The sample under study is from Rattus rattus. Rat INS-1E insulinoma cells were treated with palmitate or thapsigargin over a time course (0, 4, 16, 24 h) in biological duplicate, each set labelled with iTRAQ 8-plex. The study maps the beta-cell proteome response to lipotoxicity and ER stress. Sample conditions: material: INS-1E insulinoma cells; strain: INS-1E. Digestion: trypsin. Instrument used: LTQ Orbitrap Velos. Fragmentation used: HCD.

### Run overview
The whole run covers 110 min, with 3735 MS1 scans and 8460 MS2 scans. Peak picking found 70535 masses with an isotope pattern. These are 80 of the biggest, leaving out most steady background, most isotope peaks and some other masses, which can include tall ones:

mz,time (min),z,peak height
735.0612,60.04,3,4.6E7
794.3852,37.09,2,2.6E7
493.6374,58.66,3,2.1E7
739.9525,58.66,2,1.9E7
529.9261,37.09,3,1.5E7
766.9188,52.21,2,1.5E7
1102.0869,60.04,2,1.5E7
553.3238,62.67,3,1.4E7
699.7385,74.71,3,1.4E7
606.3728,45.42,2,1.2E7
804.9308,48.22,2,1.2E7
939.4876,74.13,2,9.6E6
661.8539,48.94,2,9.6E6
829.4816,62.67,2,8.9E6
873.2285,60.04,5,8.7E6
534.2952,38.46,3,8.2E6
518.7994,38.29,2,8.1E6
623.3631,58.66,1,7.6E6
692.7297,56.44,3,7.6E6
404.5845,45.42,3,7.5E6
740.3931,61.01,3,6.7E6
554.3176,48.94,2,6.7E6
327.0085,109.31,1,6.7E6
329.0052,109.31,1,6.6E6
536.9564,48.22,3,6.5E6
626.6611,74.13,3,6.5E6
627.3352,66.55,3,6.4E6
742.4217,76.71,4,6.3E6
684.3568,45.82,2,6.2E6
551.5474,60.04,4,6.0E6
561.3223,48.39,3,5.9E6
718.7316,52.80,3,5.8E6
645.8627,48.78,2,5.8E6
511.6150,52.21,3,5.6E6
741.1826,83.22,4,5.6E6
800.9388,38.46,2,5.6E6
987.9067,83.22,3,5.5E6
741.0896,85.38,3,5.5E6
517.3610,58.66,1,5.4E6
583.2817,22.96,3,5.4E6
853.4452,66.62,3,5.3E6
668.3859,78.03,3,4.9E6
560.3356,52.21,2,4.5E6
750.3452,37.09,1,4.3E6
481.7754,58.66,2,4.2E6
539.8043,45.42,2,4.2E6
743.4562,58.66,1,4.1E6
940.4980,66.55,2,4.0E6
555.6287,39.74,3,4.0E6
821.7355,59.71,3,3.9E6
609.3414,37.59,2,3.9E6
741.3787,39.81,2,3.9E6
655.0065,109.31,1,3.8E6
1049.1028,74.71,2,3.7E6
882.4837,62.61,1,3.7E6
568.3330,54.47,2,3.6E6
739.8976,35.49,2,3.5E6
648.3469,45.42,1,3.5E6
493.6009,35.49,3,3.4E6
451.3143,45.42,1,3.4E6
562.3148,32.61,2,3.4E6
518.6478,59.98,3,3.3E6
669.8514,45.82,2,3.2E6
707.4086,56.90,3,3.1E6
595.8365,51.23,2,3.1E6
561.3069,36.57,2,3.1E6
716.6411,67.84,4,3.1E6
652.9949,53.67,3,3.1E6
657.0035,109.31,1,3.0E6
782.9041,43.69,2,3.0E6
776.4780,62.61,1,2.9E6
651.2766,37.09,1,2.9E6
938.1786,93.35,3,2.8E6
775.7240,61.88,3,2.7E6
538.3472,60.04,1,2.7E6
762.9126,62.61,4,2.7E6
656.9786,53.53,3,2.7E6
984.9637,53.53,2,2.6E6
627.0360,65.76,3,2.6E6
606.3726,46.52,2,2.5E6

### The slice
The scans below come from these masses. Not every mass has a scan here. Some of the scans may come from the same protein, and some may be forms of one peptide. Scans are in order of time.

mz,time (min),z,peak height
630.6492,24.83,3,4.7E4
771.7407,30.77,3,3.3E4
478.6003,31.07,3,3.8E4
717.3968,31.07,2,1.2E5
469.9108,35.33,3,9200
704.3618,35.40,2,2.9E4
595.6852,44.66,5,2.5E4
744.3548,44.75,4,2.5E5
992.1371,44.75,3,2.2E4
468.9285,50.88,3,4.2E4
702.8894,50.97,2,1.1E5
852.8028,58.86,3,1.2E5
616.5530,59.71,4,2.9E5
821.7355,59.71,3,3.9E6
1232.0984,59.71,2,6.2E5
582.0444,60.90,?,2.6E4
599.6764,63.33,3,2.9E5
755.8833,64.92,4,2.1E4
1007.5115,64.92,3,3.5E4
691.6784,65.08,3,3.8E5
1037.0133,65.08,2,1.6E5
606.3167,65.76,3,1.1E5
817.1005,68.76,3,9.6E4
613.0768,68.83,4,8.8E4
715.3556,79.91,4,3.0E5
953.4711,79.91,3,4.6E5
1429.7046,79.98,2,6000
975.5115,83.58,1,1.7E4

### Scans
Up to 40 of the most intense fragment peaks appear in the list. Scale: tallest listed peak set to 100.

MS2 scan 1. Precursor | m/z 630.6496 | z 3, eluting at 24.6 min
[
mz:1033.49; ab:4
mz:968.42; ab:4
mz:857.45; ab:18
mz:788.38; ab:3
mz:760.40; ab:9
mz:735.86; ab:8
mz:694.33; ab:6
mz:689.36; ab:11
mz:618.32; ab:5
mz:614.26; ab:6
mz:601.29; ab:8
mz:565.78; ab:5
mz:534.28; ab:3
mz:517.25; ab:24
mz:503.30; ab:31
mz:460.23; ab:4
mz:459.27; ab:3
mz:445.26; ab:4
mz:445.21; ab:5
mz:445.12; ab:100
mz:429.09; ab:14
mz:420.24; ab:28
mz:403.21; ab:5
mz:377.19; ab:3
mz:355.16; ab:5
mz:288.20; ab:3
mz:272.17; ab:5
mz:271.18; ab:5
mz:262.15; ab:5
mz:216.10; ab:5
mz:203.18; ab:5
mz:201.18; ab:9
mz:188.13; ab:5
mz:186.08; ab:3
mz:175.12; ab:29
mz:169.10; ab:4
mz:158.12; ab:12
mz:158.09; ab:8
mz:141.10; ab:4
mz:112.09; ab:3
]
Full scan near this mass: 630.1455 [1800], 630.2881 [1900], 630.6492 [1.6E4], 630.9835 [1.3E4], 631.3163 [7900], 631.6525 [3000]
Fragment matches: 175.12 (y1) | 288.20 (y2) | 503.30 (y4) | 618.32 (y5) | 689.36 (y6) | 760.40 (y7) | 857.45 (y8) | 735.86 (y13++) | 420.24 (b1) | 534.28 (b2) | 403.21 (b4++) | 460.23 (b5++) | 1033.49 (b6) | 517.25 (b6++) | 565.78 (b7++) | 601.29 (b8++) | 694.33 (b10++) | 158.09 (y1-NH3) | 271.18 (y2-NH3) | 788.38 (b4-NH3) | 141.10 (internal PA-CO) | 169.10 (internal PA) | 216.10 (internal TN) | 355.16 (internal PAAD) | 112.09 (immonium R-NH3)
Candidate sequences: {"[iTRAQ8plex]-DNRDNNPAADTNLR": "99%"}

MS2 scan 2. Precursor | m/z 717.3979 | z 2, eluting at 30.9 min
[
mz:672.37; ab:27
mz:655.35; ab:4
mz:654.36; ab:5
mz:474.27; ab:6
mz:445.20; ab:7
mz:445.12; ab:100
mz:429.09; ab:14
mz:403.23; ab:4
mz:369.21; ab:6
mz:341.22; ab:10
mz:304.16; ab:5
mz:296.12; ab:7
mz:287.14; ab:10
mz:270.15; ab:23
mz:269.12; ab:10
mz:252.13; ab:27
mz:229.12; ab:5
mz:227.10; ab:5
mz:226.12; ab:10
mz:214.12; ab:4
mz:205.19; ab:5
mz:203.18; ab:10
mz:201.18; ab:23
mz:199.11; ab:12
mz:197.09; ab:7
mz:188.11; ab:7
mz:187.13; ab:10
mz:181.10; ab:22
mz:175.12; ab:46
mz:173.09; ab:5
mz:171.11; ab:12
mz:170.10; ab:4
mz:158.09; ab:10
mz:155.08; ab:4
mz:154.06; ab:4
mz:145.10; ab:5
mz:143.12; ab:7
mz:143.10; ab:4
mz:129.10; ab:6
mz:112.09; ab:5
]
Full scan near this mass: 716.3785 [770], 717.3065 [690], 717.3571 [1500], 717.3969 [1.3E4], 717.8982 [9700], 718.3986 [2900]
Fragment matches: 175.12 (y1) | 304.16 (y2) | 403.23 (y3) | 474.27 (y4) | 672.37 (y6) | 158.09 (y1-NH3) | 287.14 (y2-NH3) | 654.36 (y6-H2O) | 655.35 (y6-NH3) | 197.09 (b2-H2O) | 252.13 (internal PTA-H2O) | 270.15 (internal PTA) | 369.21 (internal PTAV) | 112.09 (immonium R-NH3)
Candidate sequences: {"[Acetyl]-ATK[iTRAQ8plex]DPTAVER": "99%"}

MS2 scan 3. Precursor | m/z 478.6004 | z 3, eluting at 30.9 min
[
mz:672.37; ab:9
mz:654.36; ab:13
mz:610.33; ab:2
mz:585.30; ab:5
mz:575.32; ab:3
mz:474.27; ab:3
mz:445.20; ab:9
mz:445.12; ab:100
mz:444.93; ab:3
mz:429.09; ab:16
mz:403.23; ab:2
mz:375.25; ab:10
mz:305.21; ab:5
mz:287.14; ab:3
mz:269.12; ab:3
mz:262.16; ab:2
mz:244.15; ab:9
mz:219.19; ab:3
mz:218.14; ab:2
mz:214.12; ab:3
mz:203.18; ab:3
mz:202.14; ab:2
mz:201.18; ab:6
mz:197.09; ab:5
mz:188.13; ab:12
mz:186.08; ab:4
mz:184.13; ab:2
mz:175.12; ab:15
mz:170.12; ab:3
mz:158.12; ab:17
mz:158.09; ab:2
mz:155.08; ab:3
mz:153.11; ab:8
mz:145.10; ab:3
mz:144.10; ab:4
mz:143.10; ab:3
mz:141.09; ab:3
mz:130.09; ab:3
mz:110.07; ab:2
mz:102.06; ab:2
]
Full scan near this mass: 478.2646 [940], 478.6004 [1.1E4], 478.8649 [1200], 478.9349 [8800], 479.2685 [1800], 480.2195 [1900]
The same neutral mass as scan 2, in a different charge state and at about the same time. Shared peaks include that scan's y1, y3, y4 and y6.
Fragment matches: 175.12 (y1) | 403.23 (y3) | 474.27 (y4) | 575.32 (y5) | 672.37 (y6) | 158.09 (y1-NH3) | 287.14 (y2-NH3) | 654.36 (y6-H2O) | 197.09 (b2-H2O) | 102.06 (immonium E) | 305.21 (tag ion)
Candidate sequences: {"[Acetyl]-ATK[iTRAQ8plex]DPTAVER": "99%"}

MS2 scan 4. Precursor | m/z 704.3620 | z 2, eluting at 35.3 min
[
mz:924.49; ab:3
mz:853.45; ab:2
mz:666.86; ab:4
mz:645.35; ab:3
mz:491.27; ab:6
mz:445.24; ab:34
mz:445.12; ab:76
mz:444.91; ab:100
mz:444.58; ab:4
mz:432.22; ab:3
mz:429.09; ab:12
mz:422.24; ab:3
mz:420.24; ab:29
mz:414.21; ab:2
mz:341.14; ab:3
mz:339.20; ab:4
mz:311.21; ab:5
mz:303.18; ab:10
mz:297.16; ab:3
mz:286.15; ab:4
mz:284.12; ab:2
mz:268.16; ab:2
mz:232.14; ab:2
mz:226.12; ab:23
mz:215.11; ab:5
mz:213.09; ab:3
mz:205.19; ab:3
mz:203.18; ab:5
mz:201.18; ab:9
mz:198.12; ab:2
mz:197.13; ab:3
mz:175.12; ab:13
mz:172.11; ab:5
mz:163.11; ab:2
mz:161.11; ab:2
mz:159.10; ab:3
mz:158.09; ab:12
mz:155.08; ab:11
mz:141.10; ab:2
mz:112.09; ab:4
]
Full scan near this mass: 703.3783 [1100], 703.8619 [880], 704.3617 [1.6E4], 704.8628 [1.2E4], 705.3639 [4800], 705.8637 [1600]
Fragment matches: 175.12 (y1) | 232.14 (y2) | 303.18 (y3) | 432.22 (y4) | 420.24 (b1) | 491.27 (b2) | 645.35 (b4) | 158.09 (y1-NH3) | 215.11 (y2-NH3) | 286.15 (y3-NH3) | 414.21 (y4-H2O) | 853.45 (y9-CH4SO) | 924.49 (y10-CH4SO) | 226.12 (internal APG) | 297.16 (internal APGA) | 339.20 (internal PGAL) | 112.09 (immonium R-NH3)
Candidate sequences: {"[iTRAQ8plex]-DAPGALM[Oxidation]EAGR": "98%"}

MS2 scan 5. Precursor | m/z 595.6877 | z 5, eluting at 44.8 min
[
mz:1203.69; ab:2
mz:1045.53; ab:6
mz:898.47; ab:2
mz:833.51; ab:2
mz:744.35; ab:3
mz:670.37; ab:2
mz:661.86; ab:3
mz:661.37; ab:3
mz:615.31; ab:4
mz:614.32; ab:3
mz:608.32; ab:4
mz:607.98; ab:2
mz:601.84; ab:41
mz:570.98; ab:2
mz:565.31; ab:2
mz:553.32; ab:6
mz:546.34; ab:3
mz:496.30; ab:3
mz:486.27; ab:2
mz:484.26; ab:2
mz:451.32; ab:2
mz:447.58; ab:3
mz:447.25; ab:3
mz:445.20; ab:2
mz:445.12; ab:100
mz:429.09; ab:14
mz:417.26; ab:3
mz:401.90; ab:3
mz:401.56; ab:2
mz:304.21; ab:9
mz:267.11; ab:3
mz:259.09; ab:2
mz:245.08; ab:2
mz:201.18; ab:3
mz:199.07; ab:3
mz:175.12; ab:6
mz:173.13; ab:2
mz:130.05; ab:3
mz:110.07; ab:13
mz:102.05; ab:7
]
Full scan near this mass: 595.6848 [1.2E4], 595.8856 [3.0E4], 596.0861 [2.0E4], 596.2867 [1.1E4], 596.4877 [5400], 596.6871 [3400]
Fragment matches: 175.12 (y1) | 304.21 (y2++) | 833.51 (y4) | 417.26 (y4++) | 496.30 (y6++) | 553.32 (y7++) | 601.84 (y8++) | 401.56 (y8+++) | 670.37 (y9++) | 447.25 (y9+++) | 570.98 (y12+++) | 130.05 (b1) | 486.27 (b4) | 615.31 (b5) | 744.35 (b6) | 661.37 (y9-H2O++) | 661.86 (y9-NH3++) | 199.07 (b2-H2O) | 102.05 (a1) | 245.08 (internal DE) | 259.09 (internal EE) | 267.11 (internal EH) | 110.07 (immonium H) | 401.90 (y8+++ isotope) | 447.58 (y9+++ isotope)
Candidate sequences: {"[Acetyl]-SSLREEM[Oxidation]DEEELEHPNASPEK[iTRAQ8plex]R": "99%"}

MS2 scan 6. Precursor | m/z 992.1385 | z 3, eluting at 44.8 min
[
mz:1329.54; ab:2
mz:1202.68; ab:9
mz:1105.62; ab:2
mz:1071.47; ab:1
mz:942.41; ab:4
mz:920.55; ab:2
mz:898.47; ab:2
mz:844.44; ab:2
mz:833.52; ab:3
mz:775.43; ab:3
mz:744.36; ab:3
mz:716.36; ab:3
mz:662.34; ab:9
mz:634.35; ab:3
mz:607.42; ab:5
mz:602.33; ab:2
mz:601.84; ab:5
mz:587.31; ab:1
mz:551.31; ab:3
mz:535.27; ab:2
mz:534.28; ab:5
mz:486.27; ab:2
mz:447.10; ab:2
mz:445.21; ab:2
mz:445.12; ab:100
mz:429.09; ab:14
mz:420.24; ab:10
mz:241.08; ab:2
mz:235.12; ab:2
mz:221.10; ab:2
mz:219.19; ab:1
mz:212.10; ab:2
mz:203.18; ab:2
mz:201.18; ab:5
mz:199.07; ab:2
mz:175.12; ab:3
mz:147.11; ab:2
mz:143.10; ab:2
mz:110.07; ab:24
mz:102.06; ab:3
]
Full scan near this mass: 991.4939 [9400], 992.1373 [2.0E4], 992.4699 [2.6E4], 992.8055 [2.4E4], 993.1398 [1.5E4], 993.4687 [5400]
Same neutral mass as scan 5, at another charge and at about the same time. The peaks in common include scan 5's b4, b6, y1, y4 and y8++.
Fragment matches: 175.12 (y1) | 607.42 (y2) | 833.52 (y4) | 920.55 (y5) | 1105.62 (y7) | 1202.68 (y8) | 601.84 (y8++) | 486.27 (b4) | 744.36 (b6) | 1071.47 (b18++) | 199.07 (b2-H2O) | 235.12 (b4-NH3++) | 942.41 (b8-CH4SO) | 1329.54 (b11-CH4SO) | 102.06 (a1) | 716.36 (a6) | 110.07 (immonium H)
Candidate sequences: {"[Acetyl]-SSLREEM[Oxidation]DEEELEHPNASPEK[iTRAQ8plex]R": "90%"}

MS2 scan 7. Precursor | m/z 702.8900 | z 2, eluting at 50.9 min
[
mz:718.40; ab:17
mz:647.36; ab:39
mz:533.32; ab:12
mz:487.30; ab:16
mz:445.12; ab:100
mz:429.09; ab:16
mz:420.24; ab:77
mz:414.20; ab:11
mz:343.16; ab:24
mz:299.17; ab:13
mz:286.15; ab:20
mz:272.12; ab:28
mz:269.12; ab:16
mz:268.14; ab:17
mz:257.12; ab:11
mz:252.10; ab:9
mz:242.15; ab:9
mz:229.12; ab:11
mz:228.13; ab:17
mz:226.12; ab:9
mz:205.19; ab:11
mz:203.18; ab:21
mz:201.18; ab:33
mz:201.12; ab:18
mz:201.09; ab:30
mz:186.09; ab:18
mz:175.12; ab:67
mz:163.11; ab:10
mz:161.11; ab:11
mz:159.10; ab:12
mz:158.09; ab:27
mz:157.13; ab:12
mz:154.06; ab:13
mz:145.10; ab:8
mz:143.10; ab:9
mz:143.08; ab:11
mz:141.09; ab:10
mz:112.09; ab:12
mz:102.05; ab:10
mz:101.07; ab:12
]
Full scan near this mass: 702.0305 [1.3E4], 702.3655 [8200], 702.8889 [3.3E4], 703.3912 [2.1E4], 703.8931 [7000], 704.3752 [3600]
Fragment matches: 175.12 (y1) | 487.30 (y4) | 420.24 (b1) | 533.32 (b2) | 647.36 (b3) | 718.40 (b4) | 158.09 (y1-NH3) | 286.15 (y2-NH3) | 257.12 (internal NAA) | 272.12 (internal AAE) | 299.17 (internal LNA) | 343.16 (internal AAEA) | 101.07 (immonium Q) | 102.05 (immonium E) | 112.09 (immonium R-NH3)
Candidate sequences: {"[iTRAQ8plex]-DLNAAEALQR": "99%"}

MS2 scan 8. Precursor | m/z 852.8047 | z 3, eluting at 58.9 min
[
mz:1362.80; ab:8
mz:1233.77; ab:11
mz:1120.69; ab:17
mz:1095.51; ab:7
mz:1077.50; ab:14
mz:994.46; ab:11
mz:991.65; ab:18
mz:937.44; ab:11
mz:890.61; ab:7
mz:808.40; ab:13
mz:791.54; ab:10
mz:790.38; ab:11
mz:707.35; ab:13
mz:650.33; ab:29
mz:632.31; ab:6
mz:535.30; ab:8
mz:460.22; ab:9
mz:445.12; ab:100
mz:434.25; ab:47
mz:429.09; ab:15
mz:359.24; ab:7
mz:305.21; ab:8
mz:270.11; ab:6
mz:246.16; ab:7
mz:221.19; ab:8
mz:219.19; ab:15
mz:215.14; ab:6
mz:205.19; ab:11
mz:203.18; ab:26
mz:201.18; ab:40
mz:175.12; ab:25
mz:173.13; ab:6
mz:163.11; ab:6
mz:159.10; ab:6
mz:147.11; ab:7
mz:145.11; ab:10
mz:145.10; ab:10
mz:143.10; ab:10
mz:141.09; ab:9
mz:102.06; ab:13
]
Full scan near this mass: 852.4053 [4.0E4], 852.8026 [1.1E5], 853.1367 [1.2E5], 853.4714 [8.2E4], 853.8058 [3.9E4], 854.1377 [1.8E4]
Fragment matches: 175.12 (y1) | 246.16 (y2) | 359.24 (y3) | 791.54 (y4) | 890.61 (y5) | 991.65 (y6) | 1120.69 (y7) | 1233.77 (y8) | 434.25 (b1) | 535.30 (b2) | 650.33 (b3) | 707.35 (b4) | 808.40 (b5) | 937.44 (b6) | 994.46 (b7) | 1095.51 (b8) | 632.31 (b3-H2O) | 790.38 (b5-H2O) | 1077.50 (b8-H2O) | 102.06 (immonium E) | 305.21 (tag ion)
Candidate sequences: {"[iTRAQ8plex]-ETDGTEGTVEIETVK[iTRAQ8plex]LAR": "99%"}

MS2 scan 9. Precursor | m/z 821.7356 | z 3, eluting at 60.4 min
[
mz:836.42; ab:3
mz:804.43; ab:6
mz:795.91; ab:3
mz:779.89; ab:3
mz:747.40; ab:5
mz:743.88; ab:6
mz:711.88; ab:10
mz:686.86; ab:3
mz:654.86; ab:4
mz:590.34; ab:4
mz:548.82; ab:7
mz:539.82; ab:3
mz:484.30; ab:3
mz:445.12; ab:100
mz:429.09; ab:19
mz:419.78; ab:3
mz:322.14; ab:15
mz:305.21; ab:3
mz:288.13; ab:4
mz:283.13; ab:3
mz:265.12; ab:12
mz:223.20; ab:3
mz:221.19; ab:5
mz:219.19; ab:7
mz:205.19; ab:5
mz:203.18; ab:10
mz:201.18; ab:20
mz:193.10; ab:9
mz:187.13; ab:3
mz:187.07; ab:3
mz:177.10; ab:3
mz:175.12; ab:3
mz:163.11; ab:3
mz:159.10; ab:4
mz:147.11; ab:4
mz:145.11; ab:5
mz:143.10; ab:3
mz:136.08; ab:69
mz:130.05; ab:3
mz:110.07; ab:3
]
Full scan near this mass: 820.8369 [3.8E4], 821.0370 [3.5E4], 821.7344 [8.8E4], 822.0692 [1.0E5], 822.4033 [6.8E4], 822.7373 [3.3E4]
Fragment matches: 283.13 (y2) | 419.78 (b2++) | 484.30 (b3++) | 548.82 (b4++) | 686.86 (b6++) | 743.88 (b7++) | 836.42 (b9++) | 265.12 (y2-H2O) | 322.14 (y3-H2O) | 539.82 (b4-H2O++) | 136.08 (immonium Y) | 305.21 (tag ion)
Candidate sequences: {"[iTRAQ8plex]-TK[iTRAQ8plex]EEM[Oxidation]ENANFGFTGYT": "90%"}

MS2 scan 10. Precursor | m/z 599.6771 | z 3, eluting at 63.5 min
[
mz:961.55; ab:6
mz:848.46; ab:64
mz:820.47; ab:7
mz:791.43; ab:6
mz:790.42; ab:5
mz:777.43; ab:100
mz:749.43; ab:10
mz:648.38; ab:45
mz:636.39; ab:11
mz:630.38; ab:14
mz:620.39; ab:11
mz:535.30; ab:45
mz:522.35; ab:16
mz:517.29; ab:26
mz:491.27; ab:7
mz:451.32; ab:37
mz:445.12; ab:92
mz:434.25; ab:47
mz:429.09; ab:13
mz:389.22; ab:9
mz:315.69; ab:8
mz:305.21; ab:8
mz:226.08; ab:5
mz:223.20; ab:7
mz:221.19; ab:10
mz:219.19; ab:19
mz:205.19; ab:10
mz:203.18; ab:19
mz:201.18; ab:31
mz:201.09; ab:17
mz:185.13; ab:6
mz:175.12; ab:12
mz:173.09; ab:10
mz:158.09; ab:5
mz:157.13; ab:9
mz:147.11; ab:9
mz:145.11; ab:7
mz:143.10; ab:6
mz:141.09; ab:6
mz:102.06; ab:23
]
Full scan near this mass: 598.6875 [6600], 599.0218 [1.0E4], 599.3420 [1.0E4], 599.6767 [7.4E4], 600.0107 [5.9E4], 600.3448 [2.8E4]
Fragment matches: 451.32 (y1) | 522.35 (y2) | 636.39 (y3) | 434.25 (b1) | 535.30 (b2) | 648.38 (b3) | 777.43 (b4) | 848.46 (b5) | 961.55 (b6) | 517.29 (b2-H2O) | 630.38 (b3-H2O) | 620.39 (a3) | 749.43 (a4) | 820.47 (a5) | 157.13 (internal AI-CO) | 173.09 (internal EA-CO) | 185.13 (internal AI) | 201.09 (internal EA) | 102.06 (immonium E) | 305.21 (tag ion)
Candidate sequences: {"[iTRAQ8plex]-ETLEAIAENAK[iTRAQ8plex]": "99%"}

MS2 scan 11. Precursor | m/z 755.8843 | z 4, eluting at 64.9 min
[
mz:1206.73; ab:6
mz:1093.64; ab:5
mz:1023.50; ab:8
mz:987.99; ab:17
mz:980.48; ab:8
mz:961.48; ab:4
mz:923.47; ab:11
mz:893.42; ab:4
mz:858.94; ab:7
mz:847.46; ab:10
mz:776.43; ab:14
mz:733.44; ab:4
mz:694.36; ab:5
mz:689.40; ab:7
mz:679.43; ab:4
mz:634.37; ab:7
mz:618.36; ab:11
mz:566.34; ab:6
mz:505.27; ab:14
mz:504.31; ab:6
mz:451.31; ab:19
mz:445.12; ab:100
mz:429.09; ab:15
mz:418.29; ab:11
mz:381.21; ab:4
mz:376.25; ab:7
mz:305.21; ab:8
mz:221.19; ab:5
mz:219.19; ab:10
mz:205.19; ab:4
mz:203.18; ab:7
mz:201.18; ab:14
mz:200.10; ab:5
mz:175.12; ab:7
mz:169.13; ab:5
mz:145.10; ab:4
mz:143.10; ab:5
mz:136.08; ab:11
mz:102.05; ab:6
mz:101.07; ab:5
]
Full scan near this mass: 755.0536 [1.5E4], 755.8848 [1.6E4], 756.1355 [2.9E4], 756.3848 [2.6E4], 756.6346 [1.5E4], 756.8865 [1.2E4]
Fragment matches: 175.12 (y1) | 505.27 (y5) | 618.36 (y6) | 689.40 (y7) | 776.43 (y8) | 847.46 (y9) | 376.25 (b1) | 504.31 (b2) | 961.48 (b6) | 694.36 (b10++) | 858.94 (b13++) | 923.47 (b14++) | 987.99 (b15++) | 1023.50 (b16++) | 101.07 (immonium Q) | 102.05 (immonium E) | 305.21 (tag ion)
Candidate sequences: {"[iTRAQ8plex]-AQQEAEAAQRLSEEEAQASAISVGSR": "99%"}

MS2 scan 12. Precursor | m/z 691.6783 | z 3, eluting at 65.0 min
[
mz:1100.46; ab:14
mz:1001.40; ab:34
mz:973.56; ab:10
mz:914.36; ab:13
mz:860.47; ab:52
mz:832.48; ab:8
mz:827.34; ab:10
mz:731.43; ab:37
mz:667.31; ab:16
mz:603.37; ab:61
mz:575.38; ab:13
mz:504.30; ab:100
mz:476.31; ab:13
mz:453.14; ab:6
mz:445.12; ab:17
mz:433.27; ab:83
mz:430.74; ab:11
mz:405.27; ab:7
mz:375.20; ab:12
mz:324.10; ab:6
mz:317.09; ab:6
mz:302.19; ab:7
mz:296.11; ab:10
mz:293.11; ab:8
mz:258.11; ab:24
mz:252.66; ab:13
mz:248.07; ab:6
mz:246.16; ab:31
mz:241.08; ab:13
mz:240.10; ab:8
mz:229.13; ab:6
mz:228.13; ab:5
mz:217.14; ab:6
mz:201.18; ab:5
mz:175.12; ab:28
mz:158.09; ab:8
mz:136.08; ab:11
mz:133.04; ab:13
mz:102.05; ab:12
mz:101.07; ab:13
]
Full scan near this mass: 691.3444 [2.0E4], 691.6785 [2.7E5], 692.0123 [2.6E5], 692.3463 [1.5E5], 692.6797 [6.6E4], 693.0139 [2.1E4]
Fragment matches: 175.12 (y1) | 246.16 (y2) | 375.20 (y3) | 667.31 (y5) | 827.34 (y6) | 914.36 (y7) | 1001.40 (y8) | 1100.46 (y9) | 433.27 (b1) | 504.30 (b2) | 603.37 (b3) | 731.43 (b4) | 860.47 (b5) | 973.56 (b6) | 158.09 (y1-NH3) | 229.13 (y2-NH3) | 405.27 (a1) | 476.31 (a2) | 575.38 (a3) | 832.48 (a5) | 228.13 (internal VQ) | 240.10 (internal QE-H2O) | 248.07 (internal SC[Carbamidomethyl]) | 258.11 (internal QE) | 293.11 (internal YE) | 296.11 (internal C[Carbamidomethyl]Y-CO) | 324.10 (internal C[Carbamidomethyl]Y) | 453.14 (internal C[Carbamidomethyl]YE) | 101.07 (immonium Q) | 102.05 (immonium E) | 133.04 (immonium C(cam)) | 136.08 (immonium Y)
Candidate sequences: {"[iTRAQ8plex]-QAVQELVSSC[Carbamidomethyl]YEEAR": "99%"}

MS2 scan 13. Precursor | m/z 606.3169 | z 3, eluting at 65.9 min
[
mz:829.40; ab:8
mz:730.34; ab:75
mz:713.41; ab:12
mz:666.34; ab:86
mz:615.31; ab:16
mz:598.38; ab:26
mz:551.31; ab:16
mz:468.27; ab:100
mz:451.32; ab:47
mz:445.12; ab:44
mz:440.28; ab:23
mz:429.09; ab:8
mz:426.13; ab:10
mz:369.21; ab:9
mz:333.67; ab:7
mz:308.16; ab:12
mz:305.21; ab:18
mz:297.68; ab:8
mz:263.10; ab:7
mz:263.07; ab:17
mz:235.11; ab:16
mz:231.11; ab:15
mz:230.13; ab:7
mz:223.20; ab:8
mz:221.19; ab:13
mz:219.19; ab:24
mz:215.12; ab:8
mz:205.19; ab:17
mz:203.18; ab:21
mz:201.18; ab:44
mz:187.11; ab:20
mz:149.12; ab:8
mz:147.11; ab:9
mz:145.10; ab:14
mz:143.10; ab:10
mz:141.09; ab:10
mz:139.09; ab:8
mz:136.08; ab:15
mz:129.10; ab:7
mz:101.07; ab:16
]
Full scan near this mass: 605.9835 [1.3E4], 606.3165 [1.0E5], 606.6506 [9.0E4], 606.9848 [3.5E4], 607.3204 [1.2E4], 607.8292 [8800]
Fragment matches: 451.32 (y1) | 598.38 (y2) | 713.41 (y3) | 468.27 (b1) | 615.31 (b2) | 730.34 (b3) | 829.40 (b4) | 551.31 (b2-CH4SO) | 666.34 (b3-CH4SO) | 440.28 (a1) | 235.11 (internal FD-CO) | 263.07 (internal M[Oxidation]D) | 263.10 (internal FD) | 101.07 (immonium Q) | 136.08 (immonium Y) | 305.21 (tag ion)
Candidate sequences: {"[iTRAQ8plex]-YM[Oxidation]DVQFDFK[iTRAQ8plex]": "70%", "[iTRAQ8plex]-YM[Oxidation]DINFDFK[iTRAQ8plex]": "30%"}

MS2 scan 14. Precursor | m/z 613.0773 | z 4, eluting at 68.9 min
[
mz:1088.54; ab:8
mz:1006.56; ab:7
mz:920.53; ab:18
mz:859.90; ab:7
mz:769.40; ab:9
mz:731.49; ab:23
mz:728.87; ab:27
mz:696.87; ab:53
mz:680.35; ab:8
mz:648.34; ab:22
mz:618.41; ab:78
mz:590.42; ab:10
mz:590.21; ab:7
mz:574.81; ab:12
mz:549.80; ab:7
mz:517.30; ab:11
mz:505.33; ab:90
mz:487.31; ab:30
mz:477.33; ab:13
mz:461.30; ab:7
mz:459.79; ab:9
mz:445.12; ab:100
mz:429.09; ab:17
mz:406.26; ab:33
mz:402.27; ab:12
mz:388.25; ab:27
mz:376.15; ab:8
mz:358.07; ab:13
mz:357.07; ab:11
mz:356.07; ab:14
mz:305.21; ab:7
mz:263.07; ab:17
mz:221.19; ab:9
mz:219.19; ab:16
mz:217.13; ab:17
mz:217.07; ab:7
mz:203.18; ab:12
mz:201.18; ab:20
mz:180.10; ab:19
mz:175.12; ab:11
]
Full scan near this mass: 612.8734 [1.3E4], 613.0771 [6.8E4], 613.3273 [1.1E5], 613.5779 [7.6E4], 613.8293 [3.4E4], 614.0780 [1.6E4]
Fragment matches: 175.12 (y1) | 680.35 (y8++) | 728.87 (y9++) | 859.90 (y11++) | 406.26 (b1) | 505.33 (b2) | 618.41 (b3) | 731.49 (b4) | 648.34 (y8-CH4SO++) | 696.87 (y9-CH4SO++) | 487.31 (b2-H2O) | 477.33 (a2) | 590.42 (a3) | 376.15 (internal LM[Oxidation]D) | 590.21 (internal PFDDD) | 305.21 (tag ion)
Candidate sequences: {"[iTRAQ8plex]-TVILM[Oxidation]DPFDDDLM[Oxidation]K[iTRAQ8plex]R": "99%"}

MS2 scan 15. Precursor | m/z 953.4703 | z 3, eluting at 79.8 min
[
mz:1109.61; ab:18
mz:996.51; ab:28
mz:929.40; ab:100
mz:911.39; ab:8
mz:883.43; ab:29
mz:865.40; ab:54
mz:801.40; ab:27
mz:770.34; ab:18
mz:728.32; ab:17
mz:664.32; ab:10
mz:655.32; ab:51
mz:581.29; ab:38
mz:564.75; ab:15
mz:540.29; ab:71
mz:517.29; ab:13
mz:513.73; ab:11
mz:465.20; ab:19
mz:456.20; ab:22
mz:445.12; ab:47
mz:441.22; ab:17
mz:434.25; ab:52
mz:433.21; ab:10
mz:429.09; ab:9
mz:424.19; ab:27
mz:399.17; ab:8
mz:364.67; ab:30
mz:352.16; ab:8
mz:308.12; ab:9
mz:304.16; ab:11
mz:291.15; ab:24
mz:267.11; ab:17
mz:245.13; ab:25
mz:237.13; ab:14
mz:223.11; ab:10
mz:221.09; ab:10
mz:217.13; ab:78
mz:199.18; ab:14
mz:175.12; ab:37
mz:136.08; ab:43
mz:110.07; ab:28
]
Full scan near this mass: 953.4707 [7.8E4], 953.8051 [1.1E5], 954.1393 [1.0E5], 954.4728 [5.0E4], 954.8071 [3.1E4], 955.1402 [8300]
Fragment matches: 175.12 (y1) | 304.16 (y2) | 441.22 (y3) | 540.29 (y4) | 655.32 (y5) | 770.34 (y6) | 883.43 (y7) | 996.51 (y8) | 434.25 (b1) | 581.29 (b2) | 728.32 (b3) | 929.40 (b5) | 424.19 (y3-NH3) | 433.21 (y7-H2O++) | 517.29 (b2-CH4SO) | 664.32 (b3-CH4SO) | 865.40 (b5-CH4SO) | 911.39 (b5-H2O) | 217.13 (internal PF-CO) | 221.09 (internal YG) | 237.13 (internal VH) | 245.13 (internal PF) | 267.11 (internal HE) | 308.12 (internal GSY) | 352.16 (internal DVH) | 110.07 (immonium H) | 136.08 (immonium Y)
Candidate sequences: {"[iTRAQ8plex]-EM[Oxidation]M[Oxidation]SNPFLGSYGVIILDDVHER": "99%"}

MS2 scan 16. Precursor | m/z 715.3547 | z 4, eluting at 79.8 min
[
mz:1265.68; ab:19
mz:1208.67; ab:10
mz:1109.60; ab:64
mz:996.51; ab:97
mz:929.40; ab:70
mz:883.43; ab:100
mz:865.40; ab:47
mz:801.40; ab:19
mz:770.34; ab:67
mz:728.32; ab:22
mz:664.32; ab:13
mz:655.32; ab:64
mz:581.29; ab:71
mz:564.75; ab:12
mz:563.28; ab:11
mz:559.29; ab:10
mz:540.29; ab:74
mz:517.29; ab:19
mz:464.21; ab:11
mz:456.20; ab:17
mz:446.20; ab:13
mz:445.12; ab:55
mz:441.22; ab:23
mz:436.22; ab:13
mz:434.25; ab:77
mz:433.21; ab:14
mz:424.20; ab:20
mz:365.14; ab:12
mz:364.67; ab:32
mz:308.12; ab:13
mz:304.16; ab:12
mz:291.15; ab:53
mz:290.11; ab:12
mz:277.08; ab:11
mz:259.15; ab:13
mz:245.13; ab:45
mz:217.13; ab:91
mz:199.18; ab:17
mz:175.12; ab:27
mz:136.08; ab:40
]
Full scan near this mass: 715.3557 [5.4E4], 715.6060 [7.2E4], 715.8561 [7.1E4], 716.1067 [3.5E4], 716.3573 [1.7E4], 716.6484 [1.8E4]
The same neutral mass as scan 15, at another charge and at about the same time. The peaks in common include that scan's y1, y2, y3, y4, y5, y6, y7 and y8.
Fragment matches: 175.12 (y1) | 304.16 (y2) | 441.22 (y3) | 540.29 (y4) | 655.32 (y5) | 770.34 (y6) | 883.43 (y7) | 996.51 (y8) | 1109.60 (y9) | 1208.67 (y10) | 1265.68 (y11) | 434.25 (b1) | 581.29 (b2) | 728.32 (b3) | 929.40 (b5) | 424.20 (y3-NH3) | 433.21 (y7-H2O++) | 517.29 (b2-CH4SO) | 563.28 (b2-H2O) | 664.32 (b3-CH4SO) | 865.40 (b5-CH4SO) | 217.13 (internal PF-CO) | 245.13 (internal PF) | 290.11 (internal GSY-H2O) | 308.12 (internal GSY) | 365.14 (internal GSYG) | 446.20 (internal SNPF) | 136.08 (immonium Y)
Candidate sequences: {"[iTRAQ8plex]-EM[Oxidation]M[Oxidation]SNPFLGSYGVIILDDVHER": "99%"}

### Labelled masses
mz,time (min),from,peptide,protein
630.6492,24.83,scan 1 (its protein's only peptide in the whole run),[iTRAQ8plex]-DNRDNNPAADTNLR,Heatr5a (rests on one peptide)
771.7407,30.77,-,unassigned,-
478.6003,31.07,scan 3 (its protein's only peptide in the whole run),[Acetyl]-ATK[iTRAQ8plex]DPTAVER,Rufy2 (rests on one peptide)
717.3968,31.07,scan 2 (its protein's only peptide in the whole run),[Acetyl]-ATK[iTRAQ8plex]DPTAVER,Rufy2 (rests on one peptide)
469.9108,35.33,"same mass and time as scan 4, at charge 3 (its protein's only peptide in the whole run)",[iTRAQ8plex]-DAPGALM[Oxidation]EAGR,Wnk2 (rests on one peptide)
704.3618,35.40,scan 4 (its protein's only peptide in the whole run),[iTRAQ8plex]-DAPGALM[Oxidation]EAGR,Wnk2 (rests on one peptide)
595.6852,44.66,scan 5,[Acetyl]-SSLREEM[Oxidation]DEEELEHPNASPEK[iTRAQ8plex]R,Dhx32
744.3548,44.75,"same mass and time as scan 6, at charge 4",[Acetyl]-SSLREEM[Oxidation]DEEELEHPNASPEK[iTRAQ8plex]R,Dhx32
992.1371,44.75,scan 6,[Acetyl]-SSLREEM[Oxidation]DEEELEHPNASPEK[iTRAQ8plex]R,Dhx32
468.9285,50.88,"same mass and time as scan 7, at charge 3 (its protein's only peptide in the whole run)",[iTRAQ8plex]-DLNAAEALQR,Sptbn2 (rests on one peptide)
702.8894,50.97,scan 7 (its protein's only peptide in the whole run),[iTRAQ8plex]-DLNAAEALQR,Sptbn2 (rests on one peptide)
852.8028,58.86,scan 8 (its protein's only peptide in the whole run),[iTRAQ8plex]-ETDGTEGTVEIETVK[iTRAQ8plex]LAR,Ppm1e (rests on one peptide)
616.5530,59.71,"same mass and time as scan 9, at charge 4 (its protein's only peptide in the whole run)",[iTRAQ8plex]-TK[iTRAQ8plex]EEM[Oxidation]ENANFGFTGYT,NADH dehydrogenase [ubiquinone] 1 alpha subcomplex subunit 13 (A6KAA4) (rests on one peptide)
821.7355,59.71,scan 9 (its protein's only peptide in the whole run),[iTRAQ8plex]-TK[iTRAQ8plex]EEM[Oxidation]ENANFGFTGYT,NADH dehydrogenase [ubiquinone] 1 alpha subcomplex subunit 13 (A6KAA4) (rests on one peptide)
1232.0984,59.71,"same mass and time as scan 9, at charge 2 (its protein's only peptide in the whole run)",[iTRAQ8plex]-TK[iTRAQ8plex]EEM[Oxidation]ENANFGFTGYT,NADH dehydrogenase [ubiquinone] 1 alpha subcomplex subunit 13 (A6KAA4) (rests on one peptide)
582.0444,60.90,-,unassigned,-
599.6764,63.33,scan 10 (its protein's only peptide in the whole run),[iTRAQ8plex]-ETLEAIAENAK[iTRAQ8plex],Trnt1 (rests on one peptide)
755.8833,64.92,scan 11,[iTRAQ8plex]-AQQEAEAAQRLSEEEAQASAISVGSR,Tbcb
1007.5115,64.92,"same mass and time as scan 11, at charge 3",[iTRAQ8plex]-AQQEAEAAQRLSEEEAQASAISVGSR,Tbcb
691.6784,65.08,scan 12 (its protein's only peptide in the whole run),[iTRAQ8plex]-QAVQELVSSC[Carbamidomethyl]YEEAR,Naglu (rests on one peptide)
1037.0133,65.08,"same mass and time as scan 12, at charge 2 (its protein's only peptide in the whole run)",[iTRAQ8plex]-QAVQELVSSC[Carbamidomethyl]YEEAR,Naglu (rests on one peptide)
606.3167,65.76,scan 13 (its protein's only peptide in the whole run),[iTRAQ8plex]-YM[Oxidation]DVQFDFK[iTRAQ8plex] (uncertain),"Myo1c, if the peptide is right (rests on one peptide)"
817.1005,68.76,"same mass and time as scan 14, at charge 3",[iTRAQ8plex]-TVILM[Oxidation]DPFDDDLM[Oxidation]K[iTRAQ8plex]R,Acsl5
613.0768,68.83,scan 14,[iTRAQ8plex]-TVILM[Oxidation]DPFDDDLM[Oxidation]K[iTRAQ8plex]R,Acsl5
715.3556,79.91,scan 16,[iTRAQ8plex]-EM[Oxidation]M[Oxidation]SNPFLGSYGVIILDDVHER,Dhx32
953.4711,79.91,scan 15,[iTRAQ8plex]-EM[Oxidation]M[Oxidation]SNPFLGSYGVIILDDVHER,Dhx32
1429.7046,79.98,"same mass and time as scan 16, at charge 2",[iTRAQ8plex]-EM[Oxidation]M[Oxidation]SNPFLGSYGVIILDDVHER,Dhx32
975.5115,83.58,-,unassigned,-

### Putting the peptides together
- Scans 5, 6, 15 and 16: 2 peptides of Putative pre-mRNA-splicing factor ATP-dependent RNA helicase DHX32 (Dhx32, A6HX39, Rattus norvegicus). These scans cover residues 2-23 and 176-197 of its 751 residues.